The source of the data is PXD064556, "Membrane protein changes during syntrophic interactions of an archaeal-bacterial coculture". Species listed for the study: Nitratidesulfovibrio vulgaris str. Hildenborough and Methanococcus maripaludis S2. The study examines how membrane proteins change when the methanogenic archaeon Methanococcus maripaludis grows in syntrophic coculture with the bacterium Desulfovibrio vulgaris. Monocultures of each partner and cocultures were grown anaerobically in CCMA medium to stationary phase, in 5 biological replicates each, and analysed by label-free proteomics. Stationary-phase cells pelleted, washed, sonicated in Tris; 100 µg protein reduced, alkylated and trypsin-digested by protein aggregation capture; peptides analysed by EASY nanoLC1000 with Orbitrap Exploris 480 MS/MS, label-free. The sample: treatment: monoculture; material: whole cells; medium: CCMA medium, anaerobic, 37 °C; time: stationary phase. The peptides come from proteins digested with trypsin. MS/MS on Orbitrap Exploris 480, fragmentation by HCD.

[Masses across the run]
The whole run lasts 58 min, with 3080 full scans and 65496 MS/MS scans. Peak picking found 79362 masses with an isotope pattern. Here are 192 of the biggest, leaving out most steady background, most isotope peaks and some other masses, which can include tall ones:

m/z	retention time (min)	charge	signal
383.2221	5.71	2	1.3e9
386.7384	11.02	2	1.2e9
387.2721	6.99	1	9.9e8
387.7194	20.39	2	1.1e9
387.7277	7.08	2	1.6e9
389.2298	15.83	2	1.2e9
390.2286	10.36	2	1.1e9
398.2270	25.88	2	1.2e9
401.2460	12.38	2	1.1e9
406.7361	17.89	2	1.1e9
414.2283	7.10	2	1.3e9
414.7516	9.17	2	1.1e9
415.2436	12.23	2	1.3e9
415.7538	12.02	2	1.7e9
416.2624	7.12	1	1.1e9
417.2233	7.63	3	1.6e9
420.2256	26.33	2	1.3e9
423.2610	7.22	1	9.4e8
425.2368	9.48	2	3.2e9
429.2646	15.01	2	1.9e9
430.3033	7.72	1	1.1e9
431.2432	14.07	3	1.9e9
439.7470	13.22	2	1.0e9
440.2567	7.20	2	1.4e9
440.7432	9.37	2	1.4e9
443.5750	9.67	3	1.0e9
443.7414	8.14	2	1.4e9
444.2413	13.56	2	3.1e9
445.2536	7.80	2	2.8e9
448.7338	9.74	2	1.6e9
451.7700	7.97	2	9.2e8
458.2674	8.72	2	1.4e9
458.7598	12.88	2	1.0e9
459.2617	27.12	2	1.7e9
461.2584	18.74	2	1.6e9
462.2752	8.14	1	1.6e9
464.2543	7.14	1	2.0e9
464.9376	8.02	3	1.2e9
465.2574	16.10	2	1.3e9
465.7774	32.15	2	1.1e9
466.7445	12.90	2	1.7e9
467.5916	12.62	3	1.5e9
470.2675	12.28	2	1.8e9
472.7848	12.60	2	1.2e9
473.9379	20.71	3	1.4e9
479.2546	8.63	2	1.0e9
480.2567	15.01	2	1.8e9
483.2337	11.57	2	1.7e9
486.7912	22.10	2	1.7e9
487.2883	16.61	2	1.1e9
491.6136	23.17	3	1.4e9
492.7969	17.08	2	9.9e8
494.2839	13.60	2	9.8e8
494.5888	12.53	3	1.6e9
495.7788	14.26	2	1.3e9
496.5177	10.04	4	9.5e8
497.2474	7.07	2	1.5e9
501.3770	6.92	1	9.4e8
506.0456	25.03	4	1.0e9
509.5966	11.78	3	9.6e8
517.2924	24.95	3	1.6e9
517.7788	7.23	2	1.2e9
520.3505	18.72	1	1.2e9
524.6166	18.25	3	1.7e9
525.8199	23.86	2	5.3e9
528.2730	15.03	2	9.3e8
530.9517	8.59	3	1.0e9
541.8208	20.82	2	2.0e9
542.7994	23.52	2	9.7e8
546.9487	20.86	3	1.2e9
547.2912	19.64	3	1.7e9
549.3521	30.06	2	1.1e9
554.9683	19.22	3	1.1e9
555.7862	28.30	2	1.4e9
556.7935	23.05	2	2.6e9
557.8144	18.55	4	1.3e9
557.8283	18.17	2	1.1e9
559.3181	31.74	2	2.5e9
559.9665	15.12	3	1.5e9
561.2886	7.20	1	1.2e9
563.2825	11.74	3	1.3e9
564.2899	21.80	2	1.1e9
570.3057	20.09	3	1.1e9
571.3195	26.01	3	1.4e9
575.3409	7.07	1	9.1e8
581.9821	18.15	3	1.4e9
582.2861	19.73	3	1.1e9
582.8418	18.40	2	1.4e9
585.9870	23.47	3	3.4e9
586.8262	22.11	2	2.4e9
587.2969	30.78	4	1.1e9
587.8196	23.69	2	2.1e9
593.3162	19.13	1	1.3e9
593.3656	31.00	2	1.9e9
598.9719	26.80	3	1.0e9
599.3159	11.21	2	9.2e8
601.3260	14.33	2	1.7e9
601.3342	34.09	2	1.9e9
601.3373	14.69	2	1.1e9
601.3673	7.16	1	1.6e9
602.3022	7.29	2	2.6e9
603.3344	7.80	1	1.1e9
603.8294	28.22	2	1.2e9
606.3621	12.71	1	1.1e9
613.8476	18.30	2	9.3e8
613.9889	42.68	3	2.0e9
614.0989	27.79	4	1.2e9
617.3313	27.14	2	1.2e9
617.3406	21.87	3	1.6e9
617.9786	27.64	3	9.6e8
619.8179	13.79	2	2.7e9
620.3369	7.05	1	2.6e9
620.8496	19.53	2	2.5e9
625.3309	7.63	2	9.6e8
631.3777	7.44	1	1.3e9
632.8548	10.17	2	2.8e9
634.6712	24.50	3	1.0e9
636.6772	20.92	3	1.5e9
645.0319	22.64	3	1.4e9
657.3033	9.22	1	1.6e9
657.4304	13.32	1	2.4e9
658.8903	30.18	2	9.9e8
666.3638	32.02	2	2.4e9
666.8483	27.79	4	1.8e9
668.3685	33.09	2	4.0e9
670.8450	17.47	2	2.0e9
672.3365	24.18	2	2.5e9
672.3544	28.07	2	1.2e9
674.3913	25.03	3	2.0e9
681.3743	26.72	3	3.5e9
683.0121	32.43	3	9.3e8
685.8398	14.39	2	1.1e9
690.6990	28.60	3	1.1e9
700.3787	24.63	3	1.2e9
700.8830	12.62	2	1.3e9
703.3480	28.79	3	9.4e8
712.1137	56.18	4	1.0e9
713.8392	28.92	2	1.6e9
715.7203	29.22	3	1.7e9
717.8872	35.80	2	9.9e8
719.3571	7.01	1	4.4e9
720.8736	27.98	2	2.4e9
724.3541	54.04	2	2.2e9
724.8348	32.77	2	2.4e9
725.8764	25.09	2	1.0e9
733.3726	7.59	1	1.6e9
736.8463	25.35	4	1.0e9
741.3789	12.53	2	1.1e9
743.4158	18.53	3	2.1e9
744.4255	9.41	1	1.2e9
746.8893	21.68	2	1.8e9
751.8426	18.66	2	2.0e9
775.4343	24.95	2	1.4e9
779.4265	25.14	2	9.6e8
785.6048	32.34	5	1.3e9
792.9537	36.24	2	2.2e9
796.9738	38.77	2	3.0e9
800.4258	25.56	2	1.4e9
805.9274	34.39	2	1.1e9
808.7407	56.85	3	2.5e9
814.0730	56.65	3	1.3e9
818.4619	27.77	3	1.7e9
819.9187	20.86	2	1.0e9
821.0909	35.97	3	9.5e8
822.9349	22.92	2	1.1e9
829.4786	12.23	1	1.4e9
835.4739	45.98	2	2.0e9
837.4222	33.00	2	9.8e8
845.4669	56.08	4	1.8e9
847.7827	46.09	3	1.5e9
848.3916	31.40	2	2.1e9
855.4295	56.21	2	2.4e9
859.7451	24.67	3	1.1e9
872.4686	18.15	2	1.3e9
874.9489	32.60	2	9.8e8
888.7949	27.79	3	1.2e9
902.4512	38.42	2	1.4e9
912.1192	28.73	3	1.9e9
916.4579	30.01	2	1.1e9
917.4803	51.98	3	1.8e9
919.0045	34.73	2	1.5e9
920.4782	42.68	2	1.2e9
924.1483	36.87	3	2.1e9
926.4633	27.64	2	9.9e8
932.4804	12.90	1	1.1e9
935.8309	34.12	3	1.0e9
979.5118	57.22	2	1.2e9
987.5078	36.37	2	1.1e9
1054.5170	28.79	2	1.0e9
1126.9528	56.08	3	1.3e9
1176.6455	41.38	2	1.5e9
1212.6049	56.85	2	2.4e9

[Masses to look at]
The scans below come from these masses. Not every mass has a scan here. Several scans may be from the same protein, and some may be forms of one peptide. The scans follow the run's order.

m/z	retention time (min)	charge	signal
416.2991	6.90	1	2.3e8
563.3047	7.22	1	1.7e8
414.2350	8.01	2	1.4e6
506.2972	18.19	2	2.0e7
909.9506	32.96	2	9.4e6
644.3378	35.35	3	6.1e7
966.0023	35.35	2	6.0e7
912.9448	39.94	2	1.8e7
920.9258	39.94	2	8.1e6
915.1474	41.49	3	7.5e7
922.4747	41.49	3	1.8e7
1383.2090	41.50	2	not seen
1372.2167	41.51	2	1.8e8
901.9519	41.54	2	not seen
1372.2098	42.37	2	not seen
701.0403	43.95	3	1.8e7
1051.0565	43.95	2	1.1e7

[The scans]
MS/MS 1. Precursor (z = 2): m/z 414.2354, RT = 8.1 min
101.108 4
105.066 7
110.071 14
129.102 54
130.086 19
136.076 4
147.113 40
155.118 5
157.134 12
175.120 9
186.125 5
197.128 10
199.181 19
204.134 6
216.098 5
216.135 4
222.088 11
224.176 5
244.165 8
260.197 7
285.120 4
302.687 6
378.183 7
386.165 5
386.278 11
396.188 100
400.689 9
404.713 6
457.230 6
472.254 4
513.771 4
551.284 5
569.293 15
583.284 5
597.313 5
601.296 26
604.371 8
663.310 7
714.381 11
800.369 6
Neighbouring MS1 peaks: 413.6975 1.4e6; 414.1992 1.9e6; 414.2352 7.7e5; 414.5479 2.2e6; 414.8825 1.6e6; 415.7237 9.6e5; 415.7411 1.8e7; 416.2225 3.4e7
Annotation: 147.113: y1 +K, 244.165: y2 +P, 472.254: y4 +NN, 601.296: y5 +E, 714.381: y6 +I, 129.102: y1-H2O, 130.086: y1-NH3, 583.284: y5-H2O, 199.181: a2, 101.108: imm K
Candidate sequences:
  LIENNPK - 0.99

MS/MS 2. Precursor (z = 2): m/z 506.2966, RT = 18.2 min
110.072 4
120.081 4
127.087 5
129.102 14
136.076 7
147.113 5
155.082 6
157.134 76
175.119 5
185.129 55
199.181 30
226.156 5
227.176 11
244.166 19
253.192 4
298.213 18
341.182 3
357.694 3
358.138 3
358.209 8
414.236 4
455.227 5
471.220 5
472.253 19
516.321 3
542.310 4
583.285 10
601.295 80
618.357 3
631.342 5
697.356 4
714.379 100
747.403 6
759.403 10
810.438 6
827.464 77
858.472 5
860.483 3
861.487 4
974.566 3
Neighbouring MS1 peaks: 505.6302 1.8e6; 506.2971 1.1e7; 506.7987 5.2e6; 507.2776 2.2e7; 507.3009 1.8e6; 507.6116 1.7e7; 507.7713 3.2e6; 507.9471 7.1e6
Against scan 1, the neutral mass is about 184.12 Da heavier. Recurring here: scan 1's y1, y2, y4, y5 and y6.
Annotation: 147.113: y1 +K, 244.166: y2 +P, 358.209: y3 +N, 472.253: y4 +N, 601.295: y5 +E, 714.379: y6 +I, 357.694: y6++, 827.464: y7 +L, 414.236: y7++, 185.129: b2 +AL, 298.213: b3 +L, 129.102: y1-H2O, 226.156: y2-H2O, 341.182: y3-NH3, 455.227: y4-NH3, 583.285: y5-H2O, 697.356: y6-NH3, 810.438: y7-NH3, 157.134: a2, 199.181: internal LL-CO, 227.176: internal LL, 358.138: internal ENN, 471.220: internal IENN
Candidate sequences:
  ALLIENNPK - 0.99

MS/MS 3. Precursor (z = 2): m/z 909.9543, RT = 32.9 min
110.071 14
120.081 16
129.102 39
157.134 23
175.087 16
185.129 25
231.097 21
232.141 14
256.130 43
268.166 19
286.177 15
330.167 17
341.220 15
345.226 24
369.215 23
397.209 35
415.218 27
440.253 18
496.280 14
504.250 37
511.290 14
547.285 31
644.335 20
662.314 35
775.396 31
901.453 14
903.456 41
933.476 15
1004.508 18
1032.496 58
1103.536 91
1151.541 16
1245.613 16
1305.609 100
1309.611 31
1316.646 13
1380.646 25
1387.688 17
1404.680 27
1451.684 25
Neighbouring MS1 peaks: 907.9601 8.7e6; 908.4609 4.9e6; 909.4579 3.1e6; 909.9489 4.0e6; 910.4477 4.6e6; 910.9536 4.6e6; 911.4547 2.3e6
Annotation: 232.141: y2 +GR, 345.226: y3 +L, 547.285: y5 +SD, 662.314: y6 +D, 775.396: y7 +L, 903.456: y8 +Q, 1032.496: y9 +E, 1103.536: y10 +A, 1305.609: y11 +W[Oxidation], 1404.680: y12 +V, 185.129: b2 +AL, 286.177: b3 +T, 415.218: b4 +E, 268.166: b3-H2O, 397.209: b4-H2O, 496.280: b5-H2O, 157.134: a2, 231.097: internal TE, 330.167: internal TEV
Candidate sequences:
  ALTEVW[Oxidation]AEQLDSDLGR - 0.90

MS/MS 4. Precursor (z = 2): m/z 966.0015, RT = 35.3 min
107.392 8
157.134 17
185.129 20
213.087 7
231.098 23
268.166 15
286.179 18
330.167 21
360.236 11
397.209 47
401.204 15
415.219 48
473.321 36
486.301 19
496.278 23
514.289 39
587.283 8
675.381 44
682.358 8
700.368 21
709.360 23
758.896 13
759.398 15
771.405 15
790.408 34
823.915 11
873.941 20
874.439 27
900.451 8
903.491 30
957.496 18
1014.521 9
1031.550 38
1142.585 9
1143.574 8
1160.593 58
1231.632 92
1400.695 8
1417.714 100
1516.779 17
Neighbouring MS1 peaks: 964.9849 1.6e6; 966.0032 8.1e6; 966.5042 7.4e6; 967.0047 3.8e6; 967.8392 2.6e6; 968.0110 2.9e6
Compared with scan 3, this peptide measures about 112.09 Da heavier. Shared peaks include that scan's b2, b3 and b4. Moved by the same mass: that scan's y11 to 1417.714 (y12 here), y12 to 1516.779 (y13 here).
Annotation: 360.236: y3 +GRK, 473.321: y4 +L, 675.381: y6 +SD, 790.408: y7 +D, 903.491: y8 +L, 1031.550: y9 +Q, 1160.593: y10 +E, 1231.632: y11 +A, 1417.714: y12 +W, 709.360: y12++, 1516.779: y13 +V, 758.896: y13++, 873.941: y15++ +TE, 185.129: b2 +AL, 286.179: b3 +T, 415.219: b4 +E, 514.289: b5 +V, 700.368: b6 +W, 771.405: b7 +A, 900.451: b8 +E, 1014.521: y9-NH3, 1142.585: y10-H2O, 1143.574: y10-NH3, 1400.695: y12-NH3, 268.166: b3-H2O, 397.209: b4-H2O, 496.278: b5-H2O, 682.358: b6-H2O, 157.134: a2, 213.087: internal TE-H2O, 231.098: internal TE, 330.167: internal TEV, 759.398: y13++ iso1, 874.439: y15++ iso1
Candidate sequences:
  ALTEVWAEQLDSDLGRK - 0.99

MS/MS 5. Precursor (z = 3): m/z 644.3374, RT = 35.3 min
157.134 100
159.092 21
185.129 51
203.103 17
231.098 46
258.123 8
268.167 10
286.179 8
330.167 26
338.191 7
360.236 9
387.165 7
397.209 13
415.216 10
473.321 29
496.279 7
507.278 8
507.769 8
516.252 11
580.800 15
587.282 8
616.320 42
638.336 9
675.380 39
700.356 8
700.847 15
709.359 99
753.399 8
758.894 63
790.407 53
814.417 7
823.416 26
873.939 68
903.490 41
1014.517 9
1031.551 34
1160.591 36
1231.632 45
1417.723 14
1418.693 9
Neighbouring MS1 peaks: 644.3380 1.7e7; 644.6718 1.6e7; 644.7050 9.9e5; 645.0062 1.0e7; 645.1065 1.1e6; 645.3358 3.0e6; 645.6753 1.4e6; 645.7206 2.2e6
The same neutral mass as scan 4, at another charge and at about the same time. Shared peaks include scan 4's y8, y9, y10, y11, y12, y12++, y13++ and y15++.
Annotation: 360.236: y3 +GRK, 473.321: y4 +L, 675.380: y6 +SD, 338.191: y6++, 790.407: y7 +D, 903.490: y8 +L, 1031.551: y9 +Q, 1160.591: y10 +E, 580.800: y10++, 1231.632: y11 +A, 616.320: y11++, 1417.723: y12 +W, 709.359: y12++, 758.894: y13++ +V, 823.416: y14++ +E, 873.939: y15++ +T, 185.129: b2 +AL, 286.179: b3 +T, 415.216: b4 +E, 1014.517: y9-NH3, 507.278: y9-H2O++, 507.769: y9-NH3++, 700.847: y12-NH3++, 814.417: y14-H2O++, 268.167: b3-H2O, 397.209: b4-H2O, 496.279: b5-H2O, 753.399: b7-H2O, 157.134: a2, 638.336: precursor-H2O+++, 203.103: internal TE-CO, 231.098: internal TE, 258.123: internal WA, 330.167: internal TEV, 387.165: internal WAE, 159.092: imm W
Candidate sequences:
  ALTEVWAEQLDSDLGRK - 0.99

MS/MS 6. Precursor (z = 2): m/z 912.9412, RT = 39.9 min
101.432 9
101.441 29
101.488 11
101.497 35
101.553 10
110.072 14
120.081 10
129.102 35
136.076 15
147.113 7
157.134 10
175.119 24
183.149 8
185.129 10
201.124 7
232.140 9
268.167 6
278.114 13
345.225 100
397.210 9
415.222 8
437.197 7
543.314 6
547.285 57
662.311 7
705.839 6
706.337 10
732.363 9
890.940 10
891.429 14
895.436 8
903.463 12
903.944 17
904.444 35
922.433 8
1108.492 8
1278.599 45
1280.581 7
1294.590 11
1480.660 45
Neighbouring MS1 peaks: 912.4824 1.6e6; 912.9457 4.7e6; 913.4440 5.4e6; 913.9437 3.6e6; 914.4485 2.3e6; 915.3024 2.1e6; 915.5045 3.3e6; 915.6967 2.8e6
Compared with scan 3, this peptide measures about 5.97 Da heavier. Shared peaks include scan 3's b2, b4, y2, y3, y5, y6 and y8.
Annotation: 175.119: y1 +R, 232.140: y2 +G, 345.225: y3 +L, 547.285: y5 +SD, 662.311: y6 +D, 903.463: y8 +QL, 705.839: y12++, 185.129: b2 +AL, 415.222: b4 +TE, 922.433: b8, 1278.599: b11 +QLD, 1480.660: b13 +SD, 1108.492: y10-NH3, 268.167: b3-H2O, 397.210: b4-H2O, 157.134: a2, 903.944: precursor-H2O++, 706.337: y12++ iso1, 904.444: precursor-H2O++ iso1
Candidate sequences:
  ALTEVWAEQLDSDLGR with a sodium ion in place of a proton (+21.982 Da); the site is not settled - 0.90

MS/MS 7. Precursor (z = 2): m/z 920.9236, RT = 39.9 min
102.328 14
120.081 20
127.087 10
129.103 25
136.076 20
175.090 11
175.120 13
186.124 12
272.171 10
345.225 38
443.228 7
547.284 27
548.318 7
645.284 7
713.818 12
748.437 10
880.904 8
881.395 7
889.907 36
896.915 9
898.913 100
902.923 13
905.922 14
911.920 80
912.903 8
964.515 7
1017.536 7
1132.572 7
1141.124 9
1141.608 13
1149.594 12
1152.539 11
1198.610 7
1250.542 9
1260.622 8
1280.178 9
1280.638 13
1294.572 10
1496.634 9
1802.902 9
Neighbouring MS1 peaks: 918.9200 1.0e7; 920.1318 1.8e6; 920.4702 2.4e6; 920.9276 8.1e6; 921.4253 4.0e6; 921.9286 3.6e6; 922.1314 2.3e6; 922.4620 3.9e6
Annotation: nothing assigned
Candidate sequences: no reliable match

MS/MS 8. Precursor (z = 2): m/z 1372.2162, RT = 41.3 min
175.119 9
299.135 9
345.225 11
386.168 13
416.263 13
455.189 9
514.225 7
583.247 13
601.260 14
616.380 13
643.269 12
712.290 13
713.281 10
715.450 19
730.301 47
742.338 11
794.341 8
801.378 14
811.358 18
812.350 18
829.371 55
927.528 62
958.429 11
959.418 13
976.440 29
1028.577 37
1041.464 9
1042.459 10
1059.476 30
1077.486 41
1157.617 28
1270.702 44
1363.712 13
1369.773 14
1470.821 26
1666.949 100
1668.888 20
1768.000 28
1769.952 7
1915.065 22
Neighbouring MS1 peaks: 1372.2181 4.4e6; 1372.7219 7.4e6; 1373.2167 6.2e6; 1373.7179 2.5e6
Annotation: 175.119: y1 +R, 345.225: y3 +GI, 416.263: y4 +A, 616.380: y6 +TV, 715.450: y7 +V, 927.528: y9 +PD, 1028.577: y10 +T, 1157.617: y11 +E, 1270.702: y12 +L, 1369.773: y13 +V, 1470.821: y14 +T, 1666.949: y16 +PV, 1768.000: y17 +T, 1915.065: y18 +F, 299.135: b3 +SPN, 386.168: b4 +S, 601.260: b6 +SQ, 730.301: b7 +E, 829.371: b8 +V, 976.440: b9 +F, 1077.486: b10 +T, 455.189: b5-H2O, 583.247: b6-H2O, 712.290: b7-H2O, 713.281: b7-NH3, 811.358: b8-H2O, 812.350: b8-NH3, 958.429: b9-H2O, 959.418: b9-NH3, 1059.476: b10-H2O, 801.378: a8, 1363.712: precursor-NH3++, 514.225: internal PNSSQ, 643.269: internal PNSSQE
Candidate sequences:
  SPNSSQEVFTPVTVLETPDVTVAGIR - 0.99

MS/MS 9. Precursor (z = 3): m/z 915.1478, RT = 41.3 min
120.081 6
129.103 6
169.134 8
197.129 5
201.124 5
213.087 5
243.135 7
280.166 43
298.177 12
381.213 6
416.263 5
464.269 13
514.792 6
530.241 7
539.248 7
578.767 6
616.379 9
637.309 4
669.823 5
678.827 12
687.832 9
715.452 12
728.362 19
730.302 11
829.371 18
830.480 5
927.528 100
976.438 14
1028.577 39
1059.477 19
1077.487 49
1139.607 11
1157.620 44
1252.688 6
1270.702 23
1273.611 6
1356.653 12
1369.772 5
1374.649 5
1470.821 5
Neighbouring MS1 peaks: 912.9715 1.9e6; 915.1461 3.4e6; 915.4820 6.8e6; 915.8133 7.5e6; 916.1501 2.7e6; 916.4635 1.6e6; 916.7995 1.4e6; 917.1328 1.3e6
The same neutral mass as scan 8, at another charge and at about the same time. Shared peaks include scan 8's y6, y7, y9, y10, y11, y12, y13 and y14.
Annotation: 416.263: y4, 616.379: y6 +TV, 715.452: y7 +V, 830.480: y8 +D, 927.528: y9 +P, 464.269: y9++, 1028.577: y10 +T, 514.792: y10++, 1157.620: y11 +E, 1270.702: y12 +L, 1369.772: y13 +V, 1470.821: y14 +T, 730.302: b7, 829.371: b8 +V, 976.438: b9 +F, 1077.487: b10 +T, 1273.611: b12 +PV, 1374.649: b13 +T, 1139.607: y11-H2O, 1252.688: y12-H2O, 1059.477: b10-H2O, 1356.653: b13-H2O, 169.134: internal PV-CO, 197.129: internal PV, 201.124: internal VT, 213.087: internal PD, 243.135: internal LE, 280.166: internal TPV-H2O, 298.177: internal TPV, 120.081: imm F
Candidate sequences:
  SPNSSQEVFTPVTVLETPDVTVAGIR - 0.95
  PSNSSQEVFTPVTVLETPDVTVAGIR - 0.05

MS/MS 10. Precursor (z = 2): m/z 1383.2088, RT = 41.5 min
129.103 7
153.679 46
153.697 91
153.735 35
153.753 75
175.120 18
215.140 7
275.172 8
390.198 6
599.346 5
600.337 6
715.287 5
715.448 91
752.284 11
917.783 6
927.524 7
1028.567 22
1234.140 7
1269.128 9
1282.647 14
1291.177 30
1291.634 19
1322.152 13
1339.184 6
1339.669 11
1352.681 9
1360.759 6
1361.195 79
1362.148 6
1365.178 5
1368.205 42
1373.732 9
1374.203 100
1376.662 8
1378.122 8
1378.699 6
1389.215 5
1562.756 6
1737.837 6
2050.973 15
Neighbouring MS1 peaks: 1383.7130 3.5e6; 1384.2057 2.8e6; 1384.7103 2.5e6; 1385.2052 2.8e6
Annotation: 175.120: y1 +R, 715.448: y7, 927.524: y9 +PD, 1028.567: y10 +T, 1234.140: y23++, 1291.177: y24++ +N, 1339.669: y25++ +P, 752.284: b7, 1737.837: b16, 2050.973: b19 +TPD, 599.346: y6-NH3, 1282.647: y24-NH3++, 1374.203: precursor-H2O++
Candidate sequences:
  SPNSSQEVFTPVTVLETPDVTVAGIR and a sodium ion in place of a proton (+21.982 Da), position not fixed by the fragments - 0.40

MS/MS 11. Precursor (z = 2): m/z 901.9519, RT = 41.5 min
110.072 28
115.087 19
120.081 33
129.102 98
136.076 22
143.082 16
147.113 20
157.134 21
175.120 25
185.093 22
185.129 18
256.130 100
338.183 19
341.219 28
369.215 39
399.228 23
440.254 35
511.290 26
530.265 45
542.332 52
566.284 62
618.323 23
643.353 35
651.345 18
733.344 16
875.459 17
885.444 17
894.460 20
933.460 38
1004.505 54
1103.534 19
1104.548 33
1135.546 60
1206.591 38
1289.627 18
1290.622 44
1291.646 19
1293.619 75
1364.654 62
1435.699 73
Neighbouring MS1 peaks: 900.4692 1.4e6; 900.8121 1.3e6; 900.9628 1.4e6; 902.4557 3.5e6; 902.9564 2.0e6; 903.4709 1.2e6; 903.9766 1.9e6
Relative to scan 3, this peptide measures about 16.00 Da lighter. Recurring here: scan 3's b2 and y10. Shifted by that mass: scan 3's y11 to 1289.627.
Annotation: 175.120: y1 +R, 1103.534: y10, 1289.627: y11 +W, 185.129: b2 +AL, 530.265: y5-NH3, 885.444: y8-H2O, 157.134: a2
Candidate sequences:
  ALTEVWAEQLDSDLGR - 0.90
Probable second peptide in the scan: SPAIAASAMATVDELSGGR (2+), giving 185.093: b2, 256.130: b3, 369.215: b4, 440.254: b5, 511.290: b6, 618.323: y6, 733.344: y7, 933.460: y9, 1004.505: y10, 1135.546: y11, 1364.654: y14

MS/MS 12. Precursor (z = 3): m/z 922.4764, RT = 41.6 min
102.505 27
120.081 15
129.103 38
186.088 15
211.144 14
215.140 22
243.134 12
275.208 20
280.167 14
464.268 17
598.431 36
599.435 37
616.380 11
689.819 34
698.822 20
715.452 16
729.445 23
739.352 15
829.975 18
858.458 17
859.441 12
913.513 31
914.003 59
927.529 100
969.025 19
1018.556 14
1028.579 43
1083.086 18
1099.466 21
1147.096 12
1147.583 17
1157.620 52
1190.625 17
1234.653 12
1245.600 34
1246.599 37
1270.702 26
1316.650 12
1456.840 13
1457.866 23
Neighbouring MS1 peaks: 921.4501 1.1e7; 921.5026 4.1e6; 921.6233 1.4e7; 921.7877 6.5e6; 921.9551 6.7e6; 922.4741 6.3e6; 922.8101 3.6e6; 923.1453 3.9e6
Annotation: nothing assigned
Candidate sequences: unassigned

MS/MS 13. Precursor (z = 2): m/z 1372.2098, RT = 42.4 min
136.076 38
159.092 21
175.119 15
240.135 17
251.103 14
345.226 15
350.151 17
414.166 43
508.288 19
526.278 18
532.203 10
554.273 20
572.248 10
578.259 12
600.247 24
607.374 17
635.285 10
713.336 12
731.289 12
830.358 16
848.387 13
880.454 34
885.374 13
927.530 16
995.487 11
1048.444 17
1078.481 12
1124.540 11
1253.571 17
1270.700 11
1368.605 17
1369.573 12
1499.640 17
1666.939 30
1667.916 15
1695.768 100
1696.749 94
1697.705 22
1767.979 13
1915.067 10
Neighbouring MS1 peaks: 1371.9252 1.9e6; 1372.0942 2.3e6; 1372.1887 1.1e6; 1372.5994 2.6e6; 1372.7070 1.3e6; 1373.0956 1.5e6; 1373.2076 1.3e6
The same precursor as scan 8. Shared peaks include that scan's y1, y3, y9, y12, y16, y17 and y18.
Annotation: 175.119: y1 +R, 345.226: y3 +GI, 927.530: y9, 1270.700: y12 +LET, 1666.939: y16, 1767.979: y17 +T, 1915.067: y18 +F
Candidate sequences:
  SPNSSQEVFTPVTVLETPDVTVAGIR - 0.90
Probable second peptide in the scan: SYYWLDGYPVMDEEDGTDVYAVR (2+), giving 251.103: b2, 414.166: b3, 508.288: y4, 600.247: b4, 713.336: b5, 880.454: y8, 885.374: b7, 995.487: y9, 1048.444: b8, 1253.571: y11, 1499.640: y13, 1695.768: y15

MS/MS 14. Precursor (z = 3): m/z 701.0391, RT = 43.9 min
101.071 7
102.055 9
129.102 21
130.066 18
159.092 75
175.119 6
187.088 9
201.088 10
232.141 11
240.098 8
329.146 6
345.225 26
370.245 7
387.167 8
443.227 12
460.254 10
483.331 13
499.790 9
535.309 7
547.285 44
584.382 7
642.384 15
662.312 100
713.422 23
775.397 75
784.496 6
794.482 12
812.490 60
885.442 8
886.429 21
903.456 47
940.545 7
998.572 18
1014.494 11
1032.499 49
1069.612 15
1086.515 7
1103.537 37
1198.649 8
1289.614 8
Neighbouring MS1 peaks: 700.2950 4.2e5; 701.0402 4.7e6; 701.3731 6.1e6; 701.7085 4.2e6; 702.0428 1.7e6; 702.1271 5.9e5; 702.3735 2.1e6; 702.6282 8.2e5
Relative to scan 11, this peptide measures about 298.21 Da heavier. Recurring here: scan 11's y1, y10 and y11. Moved by the same mass: that scan's b2 to 483.331 (b5 here).
Annotation: 175.119: y1 +R, 232.141: y2 +G, 345.225: y3 +L, 460.254: y4 +D, 547.285: y5 +S, 662.312: y6 +D, 775.397: y7 +L, 903.456: y8 +Q, 1032.499: y9 +E, 1103.537: y10 +A, 1289.614: y11 +W, 370.245: b4, 483.331: b5 +L, 584.382: b6 +T, 713.422: b7 +E, 812.490: b8 +V, 998.572: b9 +W, 499.790: b9++, 1069.612: b10 +A, 535.309: b10++, 1198.649: b11 +E, 443.227: y4-NH3, 885.442: y8-H2O, 886.429: y8-NH3, 1014.494: y9-H2O, 1086.515: y10-NH3, 794.482: b8-H2O, 784.496: a8, 201.088: internal AE, 329.146: internal AEQ, 387.167: internal WAE, 101.071: imm Q, 102.055: imm E, 159.092: imm W
Candidate sequences:
  GLKALTEVWAEQLDSDLGR - 0.99

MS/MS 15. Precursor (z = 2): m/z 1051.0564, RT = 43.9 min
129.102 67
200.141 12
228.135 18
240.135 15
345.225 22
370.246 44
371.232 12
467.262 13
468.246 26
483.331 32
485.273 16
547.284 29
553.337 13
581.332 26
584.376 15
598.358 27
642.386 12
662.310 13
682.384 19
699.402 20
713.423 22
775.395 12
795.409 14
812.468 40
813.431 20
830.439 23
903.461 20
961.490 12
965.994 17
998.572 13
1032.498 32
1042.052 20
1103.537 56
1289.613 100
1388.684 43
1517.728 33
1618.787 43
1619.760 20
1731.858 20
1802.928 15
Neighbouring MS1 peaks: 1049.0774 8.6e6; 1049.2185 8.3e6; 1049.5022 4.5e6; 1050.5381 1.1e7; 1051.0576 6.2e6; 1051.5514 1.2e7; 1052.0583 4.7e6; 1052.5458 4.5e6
Same neutral mass as scan 14, in a different charge state and at about the same time. Recurring here: that scan's y3, y5, y6, y7, y8, y9, y10 and y11.
Annotation: 345.225: y3 +LGR, 547.284: y5 +SD, 662.310: y6 +D, 775.395: y7 +L, 903.461: y8 +Q, 1032.498: y9 +E, 1103.537: y10 +A, 1289.613: y11 +W, 1388.684: y12 +V, 1517.728: y13 +E, 1618.787: y14 +T, 1731.858: y15 +L, 965.994: y17++ +KA, 370.246: b4, 483.331: b5 +L, 584.376: b6 +T, 713.423: b7 +E, 998.572: b9 +VW, 1042.052: precursor-H2O++, 200.141: internal KA
Candidate sequences:
  GLKALTEVWAEQLDSDLGR - 0.99

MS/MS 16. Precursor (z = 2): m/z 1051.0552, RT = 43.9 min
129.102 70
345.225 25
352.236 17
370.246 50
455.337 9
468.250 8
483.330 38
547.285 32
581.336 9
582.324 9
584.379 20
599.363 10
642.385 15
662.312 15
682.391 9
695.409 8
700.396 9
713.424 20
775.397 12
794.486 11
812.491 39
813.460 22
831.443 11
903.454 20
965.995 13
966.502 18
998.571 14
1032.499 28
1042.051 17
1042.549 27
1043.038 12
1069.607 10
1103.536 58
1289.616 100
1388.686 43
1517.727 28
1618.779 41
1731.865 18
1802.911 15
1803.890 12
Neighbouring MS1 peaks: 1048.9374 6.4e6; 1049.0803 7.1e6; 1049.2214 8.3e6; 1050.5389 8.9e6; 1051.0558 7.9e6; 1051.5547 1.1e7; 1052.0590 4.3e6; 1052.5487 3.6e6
The same neutral mass as scan 14, in a different charge state and at about the same time. The peaks in common include that scan's y3, y5, y6, y7, y8, y9, y10 and y11.
Annotation: 345.225: y3 +LGR, 547.285: y5 +SD, 662.312: y6 +D, 775.397: y7 +L, 903.454: y8 +Q, 1032.499: y9 +E, 1103.536: y10 +A, 1289.616: y11 +W, 1388.686: y12 +V, 1517.727: y13 +E, 1618.779: y14 +T, 1731.865: y15 +L, 1802.911: y16 +A, 965.995: y17++ +K, 370.246: b4, 483.330: b5 +L, 584.379: b6 +T, 713.424: b7 +E, 812.491: b8 +V, 998.571: b9 +W, 1069.607: b10 +A, 352.236: b4-H2O, 695.409: b7-H2O, 794.486: b8-H2O, 455.337: a5, 1042.051: precursor-H2O++, 1042.549: precursor-NH3++, 966.502: y17++ iso1
Candidate sequences:
  GLKALTEVWAEQLDSDLGR - 0.99

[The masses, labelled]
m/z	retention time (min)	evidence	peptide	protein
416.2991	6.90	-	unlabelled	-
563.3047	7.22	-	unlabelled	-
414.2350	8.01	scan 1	LIENNPK	rpl3
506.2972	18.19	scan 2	ALLIENNPK	rpl3
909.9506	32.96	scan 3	ALTEVW[Oxidation]AEQLDSDLGR	rpl3
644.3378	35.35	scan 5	ALTEVWAEQLDSDLGRK	rpl3
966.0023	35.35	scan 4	ALTEVWAEQLDSDLGRK	rpl3
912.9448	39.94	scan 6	ALTEVWAEQLDSDLGR with a sodium ion in place of a proton (+21.982 Da) (unlocalised)	rpl3
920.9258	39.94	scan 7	unlabelled	-
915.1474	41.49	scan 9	SPNSSQEVFTPVTVLETPDVTVAGIR	rpl3
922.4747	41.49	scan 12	unlabelled	-
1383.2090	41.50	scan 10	SPNSSQEVFTPVTVLETPDVTVAGIR with a sodium ion in place of a proton (+21.982 Da); the site is not settled (only a guess)	rpl3, if the peptide is right
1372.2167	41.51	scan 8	SPNSSQEVFTPVTVLETPDVTVAGIR	rpl3
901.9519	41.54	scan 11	ALTEVWAEQLDSDLGR	rpl3
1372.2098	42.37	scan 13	SPNSSQEVFTPVTVLETPDVTVAGIR	rpl3
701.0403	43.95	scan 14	GLKALTEVWAEQLDSDLGR	rpl3
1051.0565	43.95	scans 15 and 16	GLKALTEVWAEQLDSDLGR	rpl3

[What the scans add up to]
- Scans 1, 2, 3, 4, 5, 6, 8, 9, 11, 13, 14, 15 and 16: 6 peptides of Large ribosomal subunit protein uL3 (rpl3, Q6LX10). These scans cover residues 52-86 and 94-113 of its 334 residues. Scan 10 may belong here too.